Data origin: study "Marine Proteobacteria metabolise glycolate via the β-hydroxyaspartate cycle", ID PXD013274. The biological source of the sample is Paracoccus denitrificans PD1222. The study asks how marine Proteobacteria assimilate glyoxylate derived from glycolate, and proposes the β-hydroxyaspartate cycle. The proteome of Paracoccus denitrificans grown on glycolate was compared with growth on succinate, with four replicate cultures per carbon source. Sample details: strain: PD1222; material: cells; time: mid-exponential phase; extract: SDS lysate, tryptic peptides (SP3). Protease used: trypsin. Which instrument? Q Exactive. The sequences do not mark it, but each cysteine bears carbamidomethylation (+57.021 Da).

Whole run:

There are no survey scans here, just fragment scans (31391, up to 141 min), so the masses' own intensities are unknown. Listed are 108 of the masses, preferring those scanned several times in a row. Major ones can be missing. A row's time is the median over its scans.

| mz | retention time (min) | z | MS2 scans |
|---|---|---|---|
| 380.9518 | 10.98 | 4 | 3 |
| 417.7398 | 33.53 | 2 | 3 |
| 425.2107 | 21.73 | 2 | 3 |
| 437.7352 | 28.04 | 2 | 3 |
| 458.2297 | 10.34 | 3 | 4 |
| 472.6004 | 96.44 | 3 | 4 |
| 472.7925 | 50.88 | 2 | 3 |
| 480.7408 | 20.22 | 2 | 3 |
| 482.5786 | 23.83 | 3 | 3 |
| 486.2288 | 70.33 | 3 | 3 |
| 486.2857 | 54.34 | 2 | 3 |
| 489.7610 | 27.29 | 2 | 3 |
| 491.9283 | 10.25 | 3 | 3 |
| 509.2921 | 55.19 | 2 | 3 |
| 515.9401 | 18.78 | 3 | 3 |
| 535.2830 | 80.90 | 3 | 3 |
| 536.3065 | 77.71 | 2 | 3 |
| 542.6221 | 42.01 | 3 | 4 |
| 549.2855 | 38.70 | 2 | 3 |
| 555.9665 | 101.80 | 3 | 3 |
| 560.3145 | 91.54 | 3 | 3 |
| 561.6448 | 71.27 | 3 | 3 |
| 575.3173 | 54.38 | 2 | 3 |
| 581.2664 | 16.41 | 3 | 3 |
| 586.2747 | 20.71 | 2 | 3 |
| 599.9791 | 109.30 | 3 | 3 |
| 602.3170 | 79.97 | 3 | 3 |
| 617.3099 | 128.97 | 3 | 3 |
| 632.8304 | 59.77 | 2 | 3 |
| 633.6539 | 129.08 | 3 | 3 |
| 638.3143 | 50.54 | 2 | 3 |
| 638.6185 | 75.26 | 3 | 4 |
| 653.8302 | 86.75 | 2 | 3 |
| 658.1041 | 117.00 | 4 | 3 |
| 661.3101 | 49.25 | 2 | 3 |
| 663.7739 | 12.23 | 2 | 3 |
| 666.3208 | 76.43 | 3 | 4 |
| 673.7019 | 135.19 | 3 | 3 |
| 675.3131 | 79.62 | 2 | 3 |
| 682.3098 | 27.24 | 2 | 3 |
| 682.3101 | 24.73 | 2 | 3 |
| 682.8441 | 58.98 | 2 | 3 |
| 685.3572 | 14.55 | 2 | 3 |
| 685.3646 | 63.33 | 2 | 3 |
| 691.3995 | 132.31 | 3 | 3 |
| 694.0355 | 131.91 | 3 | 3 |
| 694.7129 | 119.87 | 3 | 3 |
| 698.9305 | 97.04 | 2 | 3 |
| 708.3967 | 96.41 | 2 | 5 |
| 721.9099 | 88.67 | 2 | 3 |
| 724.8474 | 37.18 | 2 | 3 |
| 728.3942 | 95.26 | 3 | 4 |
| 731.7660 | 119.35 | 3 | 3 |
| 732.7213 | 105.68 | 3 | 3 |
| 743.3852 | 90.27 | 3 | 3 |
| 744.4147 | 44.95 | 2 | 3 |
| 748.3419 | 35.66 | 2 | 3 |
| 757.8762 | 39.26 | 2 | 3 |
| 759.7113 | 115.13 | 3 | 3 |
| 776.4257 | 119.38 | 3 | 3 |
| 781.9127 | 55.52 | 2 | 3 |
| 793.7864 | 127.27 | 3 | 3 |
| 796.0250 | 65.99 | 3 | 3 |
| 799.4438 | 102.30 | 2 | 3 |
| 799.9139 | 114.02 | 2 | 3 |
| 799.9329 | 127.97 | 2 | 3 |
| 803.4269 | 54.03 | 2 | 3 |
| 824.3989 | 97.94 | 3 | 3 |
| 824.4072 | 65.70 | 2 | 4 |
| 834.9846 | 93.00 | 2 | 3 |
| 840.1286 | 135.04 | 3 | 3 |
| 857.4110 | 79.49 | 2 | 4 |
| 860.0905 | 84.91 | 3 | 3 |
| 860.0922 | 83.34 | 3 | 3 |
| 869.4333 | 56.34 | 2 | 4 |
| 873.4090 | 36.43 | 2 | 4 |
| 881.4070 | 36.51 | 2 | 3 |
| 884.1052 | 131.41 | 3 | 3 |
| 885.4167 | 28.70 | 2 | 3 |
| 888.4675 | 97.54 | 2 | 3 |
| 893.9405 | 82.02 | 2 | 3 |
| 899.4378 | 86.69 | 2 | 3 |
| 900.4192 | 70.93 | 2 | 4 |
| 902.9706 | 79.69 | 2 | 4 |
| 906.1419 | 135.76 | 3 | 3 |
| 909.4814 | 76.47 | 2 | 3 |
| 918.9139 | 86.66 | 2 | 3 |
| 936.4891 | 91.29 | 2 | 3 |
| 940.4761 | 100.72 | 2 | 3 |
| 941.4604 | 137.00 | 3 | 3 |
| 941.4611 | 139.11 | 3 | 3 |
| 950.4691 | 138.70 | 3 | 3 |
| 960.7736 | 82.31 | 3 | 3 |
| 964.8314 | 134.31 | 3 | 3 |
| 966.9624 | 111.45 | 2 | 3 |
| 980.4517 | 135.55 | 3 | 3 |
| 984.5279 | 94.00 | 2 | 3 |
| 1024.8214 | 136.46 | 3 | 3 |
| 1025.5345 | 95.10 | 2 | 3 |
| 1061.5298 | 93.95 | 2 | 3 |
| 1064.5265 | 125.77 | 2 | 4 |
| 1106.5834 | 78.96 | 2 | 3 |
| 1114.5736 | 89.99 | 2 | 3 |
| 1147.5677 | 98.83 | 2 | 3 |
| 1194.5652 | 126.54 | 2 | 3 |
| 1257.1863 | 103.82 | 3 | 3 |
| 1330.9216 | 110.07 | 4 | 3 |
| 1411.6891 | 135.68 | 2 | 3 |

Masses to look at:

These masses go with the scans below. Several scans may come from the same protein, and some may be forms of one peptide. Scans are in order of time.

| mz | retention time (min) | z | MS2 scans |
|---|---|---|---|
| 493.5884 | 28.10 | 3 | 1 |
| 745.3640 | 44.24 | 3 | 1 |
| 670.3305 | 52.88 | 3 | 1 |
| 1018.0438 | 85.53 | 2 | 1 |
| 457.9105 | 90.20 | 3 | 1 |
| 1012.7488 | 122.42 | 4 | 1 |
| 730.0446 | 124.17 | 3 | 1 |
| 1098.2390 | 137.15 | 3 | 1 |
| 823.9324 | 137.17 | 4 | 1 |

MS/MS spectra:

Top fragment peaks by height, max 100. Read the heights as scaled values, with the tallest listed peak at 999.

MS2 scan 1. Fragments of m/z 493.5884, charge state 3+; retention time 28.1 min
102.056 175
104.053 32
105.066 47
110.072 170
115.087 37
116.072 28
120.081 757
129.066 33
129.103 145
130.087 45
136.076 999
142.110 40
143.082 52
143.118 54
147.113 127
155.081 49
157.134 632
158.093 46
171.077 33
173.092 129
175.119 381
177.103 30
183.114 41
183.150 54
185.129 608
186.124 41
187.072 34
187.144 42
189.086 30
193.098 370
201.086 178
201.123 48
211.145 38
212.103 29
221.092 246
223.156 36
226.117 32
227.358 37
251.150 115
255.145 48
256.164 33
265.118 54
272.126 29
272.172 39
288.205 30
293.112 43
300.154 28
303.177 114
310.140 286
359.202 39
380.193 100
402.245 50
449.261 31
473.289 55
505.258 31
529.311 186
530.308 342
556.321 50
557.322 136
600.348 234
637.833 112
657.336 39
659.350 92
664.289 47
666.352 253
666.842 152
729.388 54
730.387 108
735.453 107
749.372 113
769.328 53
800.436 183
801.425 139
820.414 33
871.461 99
Proposed peptide: FGYRPGAAEGAVQR (confidence 0.99)
Source protein: Glyoxalase/bleomycin resistance protein/dioxygenase (Pden_0331, A1AYV1)
Explained peaks: 102.056 (E immonium) | 120.081 (F immonium) | 136.076 (Y immonium) | 158.093 (y1-NH3) | 175.119 (y1) | 177.103 (a2) | 226.117 (PGA internal) | 272.126 (AAE internal) | 303.177 (y2) | 402.245 (y3) | 473.289 (y4) | 530.308 (y5) | 637.833 (y12 2+) | 657.336 (y13-H2O 2+) | 659.350 (y6) | 666.352 (y13 2+) | 730.387 (y7) | 749.372 (b7) | 801.425 (y8) | 820.414 (b8)
Further peaks fit a co-eluting peptide: LAAEAGLSPR [z=2] - 185.129 (b2) | 256.164 (b3) | 272.172 (y2) | 529.311 (y5) | 600.348 (y6) | 729.388 (y7) | 871.461 (y9)

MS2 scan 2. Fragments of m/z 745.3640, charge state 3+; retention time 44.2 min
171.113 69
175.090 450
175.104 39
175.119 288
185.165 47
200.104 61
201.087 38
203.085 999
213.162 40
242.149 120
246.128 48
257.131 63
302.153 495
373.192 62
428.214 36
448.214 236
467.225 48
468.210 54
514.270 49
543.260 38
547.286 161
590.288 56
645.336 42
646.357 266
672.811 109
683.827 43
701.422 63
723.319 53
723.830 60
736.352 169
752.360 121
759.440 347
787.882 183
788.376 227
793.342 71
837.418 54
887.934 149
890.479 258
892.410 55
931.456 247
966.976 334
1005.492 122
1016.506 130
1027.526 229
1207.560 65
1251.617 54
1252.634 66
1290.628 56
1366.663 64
Proposed peptide: MAVASTVAHDSHHMIVVGTDR (confidence 0.99)
Source protein: Adenine deaminase (ade, A1B5X6)
Explained peaks: 171.113 (AV internal) | 175.090 (a2) | 175.119 (y1) | 185.165 (IV-CO internal) | 203.085 (b2) | 213.162 (IV internal) | 242.149 (AVA internal) | 302.153 (b3) | 373.192 (b4) | 448.214 (y4) | 514.270 (y9 2+) | 543.260 (b6-H2O) | 547.286 (y5) | 646.357 (y6) | 672.811 (b13 2+) | 683.827 (y12 2+) | 752.360 (y13 2+) | 759.440 (y7) | 787.882 (y14 2+) | 788.376 (y14 2+ 13C) | 837.418 (y15 2+) | 887.934 (y16 2+) | 890.479 (y8) | 931.456 (y17 2+) | 966.976 (y18 2+) | 1016.506 (y19 2+) | 1027.526 (y9) | 1207.560 (b12) | 1251.617 (y11) | 1366.663 (y12)

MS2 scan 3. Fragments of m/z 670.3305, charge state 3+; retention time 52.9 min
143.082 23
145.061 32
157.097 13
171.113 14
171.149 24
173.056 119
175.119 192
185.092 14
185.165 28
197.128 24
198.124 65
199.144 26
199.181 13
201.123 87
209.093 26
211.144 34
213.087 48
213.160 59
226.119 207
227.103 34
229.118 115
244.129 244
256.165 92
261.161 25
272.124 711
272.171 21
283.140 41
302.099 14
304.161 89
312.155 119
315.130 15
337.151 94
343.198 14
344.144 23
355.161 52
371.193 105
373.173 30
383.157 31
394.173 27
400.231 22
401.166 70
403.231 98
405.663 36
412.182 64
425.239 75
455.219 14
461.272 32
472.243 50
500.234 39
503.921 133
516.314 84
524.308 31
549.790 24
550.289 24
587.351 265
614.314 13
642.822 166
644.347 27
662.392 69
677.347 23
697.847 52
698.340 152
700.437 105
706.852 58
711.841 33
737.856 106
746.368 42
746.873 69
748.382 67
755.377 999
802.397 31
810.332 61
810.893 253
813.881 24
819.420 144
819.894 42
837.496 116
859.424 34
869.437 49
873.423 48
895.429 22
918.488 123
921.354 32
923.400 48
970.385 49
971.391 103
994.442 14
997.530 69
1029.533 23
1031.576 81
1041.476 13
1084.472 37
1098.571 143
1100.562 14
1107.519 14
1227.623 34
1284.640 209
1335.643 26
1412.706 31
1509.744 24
Proposed peptide: DGVVEPQGETCHIALVER (confidence 0.99)
Source protein: Adenine deaminase (ade, A1B5X6)
Explained peaks: 145.061 (a2) | 157.097 (GV internal) | 171.149 (VV-CO internal) | 173.056 (b2) | 175.119 (y1) | 185.165 (LV-CO internal) | 198.124 (PQ-CO internal) | 199.144 (VV internal) | 201.123 (VE-CO internal) | 209.093 (EP-H2O internal) | 213.160 (LV internal) | 226.119 (PQ internal) | 227.103 (EP internal) | 229.118 (VE internal) | 244.129 (a3) | 256.165 (GVV internal) | 272.124 (b3) | 283.140 (PQG internal) | 304.161 (y2) | 315.130 (QGE internal) | 337.151 (EPQ-H2O internal) | 343.198 (a4) | 355.161 (EPQ internal) | 371.193 (b4) | 403.231 (y3) | 412.182 (EPQG internal) | 425.239 (VVEP internal) | 472.243 (a5) | 500.234 (b5) | 516.314 (y4) | 549.790 (y9 2+) | 550.289 (y9 2+ 13C) | 587.351 (y5) | 614.314 (y10 2+) | 642.822 (y11 2+) | 697.847 (y12-H2O 2+) | 698.340 (y12-NH3 2+) | 700.437 (y6) | 706.852 (y12 2+) | 746.368 (y13-H2O 2+) | 746.873 (y13-NH3 2+) | 755.377 (y13 2+) | 810.893 (y14-H2O 2+) | 819.894 (y14 2+) | 837.496 (y7) | 869.437 (y15 2+) | 994.442 (b10-H2O) | 997.530 (y8) | 1098.571 (y9) | 1227.623 (y10) | 1284.640 (y11) | 1412.706 (y12) | 1509.744 (y13)

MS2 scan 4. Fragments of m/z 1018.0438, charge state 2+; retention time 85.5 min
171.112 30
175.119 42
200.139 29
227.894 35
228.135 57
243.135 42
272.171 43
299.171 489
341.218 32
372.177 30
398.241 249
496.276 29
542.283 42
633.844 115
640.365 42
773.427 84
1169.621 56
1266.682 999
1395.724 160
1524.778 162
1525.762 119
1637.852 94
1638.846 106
Proposed peptide: AVQVLEEPPALDAQALAGSR (confidence 0.90)
Source protein: Glyoxalase/bleomycin resistance protein/dioxygenase (Pden_0331, A1AYV1)
Explained peaks: 171.112 (b2) | 175.119 (y1) | 200.139 (VQ-CO internal) | 228.135 (VQ internal) | 243.135 (LE internal) | 299.171 (b3) | 341.218 (QVL internal) | 372.177 (LEE internal) | 398.241 (b4) | 633.844 (y13 2+) | 640.365 (b6) | 773.427 (y8) | 1169.621 (y12) | 1266.682 (y13) | 1395.724 (y14) | 1524.778 (y15) | 1637.852 (y16) | 1638.846 (y16 13C)

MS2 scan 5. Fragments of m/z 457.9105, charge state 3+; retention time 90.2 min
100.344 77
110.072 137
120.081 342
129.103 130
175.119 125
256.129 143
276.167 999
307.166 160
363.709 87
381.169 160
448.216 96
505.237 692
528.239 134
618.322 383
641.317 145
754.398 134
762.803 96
Proposed peptide: GWHFILLGGDTR (confidence 0.99)
Source protein: FAS1-like dehydratase domain-containing protein (Pden_0194, A1AYG6)
Explained peaks: 110.072 (H immonium) | 120.081 (F immonium) | 175.119 (y1) | 276.167 (y2) | 381.169 (b3) | 448.216 (y4) | 505.237 (y5) | 528.239 (b4) | 618.322 (y6) | 641.317 (b5) | 754.398 (b6)

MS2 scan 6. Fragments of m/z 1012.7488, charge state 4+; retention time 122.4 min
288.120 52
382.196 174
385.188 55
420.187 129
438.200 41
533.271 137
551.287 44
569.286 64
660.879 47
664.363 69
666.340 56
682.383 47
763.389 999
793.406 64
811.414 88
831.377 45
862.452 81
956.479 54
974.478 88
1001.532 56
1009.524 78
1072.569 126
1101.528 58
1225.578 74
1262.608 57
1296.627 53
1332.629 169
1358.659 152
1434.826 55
Proposed peptide: EPAGTLLEYATDAPGFTLDEAPEHLGETLFVPPHDAAR (confidence 0.60)
Source protein: Glyoxalase/bleomycin resistance protein/dioxygenase (Pden_0331, A1AYV1), if the peptide is right
Explained peaks: 288.120 (ATD internal) | 382.196 (y7 2+) | 438.200 (b5-H2O) | 551.287 (b6-H2O) | 569.286 (b6) | 664.363 (b7-H2O) | 666.340 (y6) | 682.383 (b7) | 763.389 (y7) | 793.406 (b8-H2O) | 811.414 (b8) | 862.452 (y8) | 956.479 (b9-H2O) | 974.478 (b9) | 1009.524 (y9) | 1332.629 (b13) | 1358.659 (y25 2+)

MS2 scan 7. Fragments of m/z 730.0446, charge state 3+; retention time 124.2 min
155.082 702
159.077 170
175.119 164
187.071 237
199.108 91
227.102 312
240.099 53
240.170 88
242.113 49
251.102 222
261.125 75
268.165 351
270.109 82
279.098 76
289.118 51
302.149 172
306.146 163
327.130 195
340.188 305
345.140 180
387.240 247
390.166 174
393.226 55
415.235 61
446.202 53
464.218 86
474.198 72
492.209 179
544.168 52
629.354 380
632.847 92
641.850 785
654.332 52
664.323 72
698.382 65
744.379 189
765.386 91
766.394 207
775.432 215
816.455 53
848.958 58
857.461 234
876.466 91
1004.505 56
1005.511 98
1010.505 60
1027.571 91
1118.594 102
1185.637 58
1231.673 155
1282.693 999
Proposed peptide: DATGFFPGIPGTGILDHVAFR (confidence 0.99)
Source protein: Glyoxalase/bleomycin resistance protein/dioxygenase (Pden_0331, A1AYV1)
Explained peaks: 155.082 (PG internal) | 159.077 (a2) | 175.119 (y1) | 187.071 (b2) | 268.165 (PGI internal) | 270.109 (b3-H2O) | 302.149 (FPG internal) | 306.146 (TGF internal) | 327.130 (b4-H2O) | 345.140 (b4) | 393.226 (y3) | 415.235 (FPGI internal) | 464.218 (a5) | 474.198 (b5-H2O) | 492.209 (b5) | 629.354 (y5) | 632.847 (y12-H2O 2+) | 641.850 (y12 2+) | 744.379 (y6) | 775.432 (y15 2+) | 848.958 (y16 2+) | 857.461 (y7) | 1027.571 (y9) | 1185.637 (y11) | 1282.693 (y12)

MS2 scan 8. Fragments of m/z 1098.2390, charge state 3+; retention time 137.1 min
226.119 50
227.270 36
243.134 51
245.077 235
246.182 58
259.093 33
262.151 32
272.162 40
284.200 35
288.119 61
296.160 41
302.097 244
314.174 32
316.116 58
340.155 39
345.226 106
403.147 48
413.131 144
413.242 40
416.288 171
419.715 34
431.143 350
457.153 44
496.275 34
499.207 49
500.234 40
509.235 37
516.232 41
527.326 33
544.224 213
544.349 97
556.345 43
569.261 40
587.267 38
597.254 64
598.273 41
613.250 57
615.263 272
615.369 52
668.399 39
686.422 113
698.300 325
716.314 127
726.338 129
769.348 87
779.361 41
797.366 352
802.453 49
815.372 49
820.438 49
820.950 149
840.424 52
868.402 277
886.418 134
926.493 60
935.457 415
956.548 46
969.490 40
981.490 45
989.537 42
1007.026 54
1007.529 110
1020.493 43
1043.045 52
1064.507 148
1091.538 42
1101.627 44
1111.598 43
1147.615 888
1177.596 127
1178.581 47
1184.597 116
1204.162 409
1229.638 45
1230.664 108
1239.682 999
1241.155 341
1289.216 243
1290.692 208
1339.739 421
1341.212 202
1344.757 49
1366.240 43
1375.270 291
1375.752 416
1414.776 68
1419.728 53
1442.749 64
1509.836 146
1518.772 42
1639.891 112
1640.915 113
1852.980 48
Proposed peptide: DGEELATVALPIAGLMSDRPAAEVAEAAQGIVK (confidence 0.90)
Source protein: Adenine deaminase (ade, A1B5X6)
Explained peaks: 243.134 (EL internal) | 246.182 (y2) | 259.093 (EE internal) | 272.162 (ATV internal) | 284.200 (VAL internal) | 296.160 (ELA-H2O internal) | 302.097 (b3) | 314.174 (ELA internal) | 316.116 (GEE internal) | 403.147 (a4) | 413.131 (b4-H2O) | 416.288 (y4) | 431.143 (b4) | 516.232 (a5) | 527.326 (y5-NH3) | 544.224 (b5) | 544.349 (y5) | 587.267 (a6) | 597.254 (b6-H2O) | 615.263 (b6) | 686.422 (y7) | 698.300 (b7-H2O) | 716.314 (b7) | 797.366 (b8-H2O) | 815.372 (b8) | 868.402 (b9-H2O) | 886.418 (b9) | 969.490 (y19-H2O 2+) | 981.490 (b10-H2O) | 1007.026 (y20 2+) | 1007.529 (y20 2+ 13C) | 1147.615 (y23 2+) | 1204.162 (y24 2+) | 1230.664 (y25-H2O 2+) | 1239.682 (y25 2+) | 1289.216 (y26 2+) | 1339.739 (y27 2+) | 1366.240 (y28-H2O 2+) | 1375.270 (y28 2+) | 1509.836 (y15)

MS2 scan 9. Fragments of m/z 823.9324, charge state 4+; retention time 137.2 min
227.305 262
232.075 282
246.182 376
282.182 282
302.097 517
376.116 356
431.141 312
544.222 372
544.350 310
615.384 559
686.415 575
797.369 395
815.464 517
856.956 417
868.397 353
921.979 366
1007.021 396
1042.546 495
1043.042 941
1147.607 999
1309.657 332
Same neutral mass as scan 8, in a different charge state and at about the same time. Shared peaks include that scan's b3, b4, b5, y2, y5, y7, y20 2+ and y23 2+.
Proposed peptide: DGEELATVALPIAGLMSDRPAAEVAEAAQGIVK (confidence 0.90)
Source protein: Adenine deaminase (ade, A1B5X6)
Explained peaks: 246.182 (y2) | 282.182 (ALP internal) | 302.097 (b3) | 431.141 (b4) | 544.222 (b5) | 544.350 (y5) | 615.384 (y6) | 686.415 (y7) | 797.369 (b8-H2O) | 815.464 (y8) | 868.397 (b9-H2O) | 921.979 (y18 2+) | 1007.021 (y20 2+) | 1042.546 (y21 2+) | 1043.042 (y21 2+ 13C) | 1147.607 (y23 2+)

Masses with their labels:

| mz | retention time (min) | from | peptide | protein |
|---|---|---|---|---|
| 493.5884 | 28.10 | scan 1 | FGYRPGAAEGAVQR | Glyoxalase/bleomycin resistance protein/dioxygenase (A1AYV1) |
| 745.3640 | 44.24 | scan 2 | MAVASTVAHDSHHMIVVGTDR | ade |
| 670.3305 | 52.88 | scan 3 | DGVVEPQGETCHIALVER | ade |
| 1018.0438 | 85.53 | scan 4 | AVQVLEEPPALDAQALAGSR | Glyoxalase/bleomycin resistance protein/dioxygenase (A1AYV1) |
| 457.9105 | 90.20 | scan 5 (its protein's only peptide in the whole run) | GWHFILLGGDTR | FAS1-like dehydratase domain-containing protein (A1AYG6) (rests on one peptide) |
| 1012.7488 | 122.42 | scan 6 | EPAGTLLEYATDAPGFTLDEAPEHLGETLFVPPHDAAR (uncertain) | Glyoxalase/bleomycin resistance protein/dioxygenase (A1AYV1), if the peptide is right |
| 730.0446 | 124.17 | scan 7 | DATGFFPGIPGTGILDHVAFR | Glyoxalase/bleomycin resistance protein/dioxygenase (A1AYV1) |
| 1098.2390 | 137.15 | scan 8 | DGEELATVALPIAGLMSDRPAAEVAEAAQGIVK | ade |
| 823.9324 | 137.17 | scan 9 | DGEELATVALPIAGLMSDRPAAEVAEAAQGIVK | ade |

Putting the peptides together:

- Scans 1, 4 and 7: 3 peptides of Glyoxalase/bleomycin resistance protein/dioxygenase (Pden_0331, A1AYV1). These scans cover residues 166-179, 191-211 and 435-454 of its 509 residues. Scan 6 may belong here too.
- Scans 2, 3, 8 and 9: 3 peptides of Adenine deaminase (ade, A1B5X6). These scans cover residues 438-455, 476-496 and 518-550 of its 597 residues.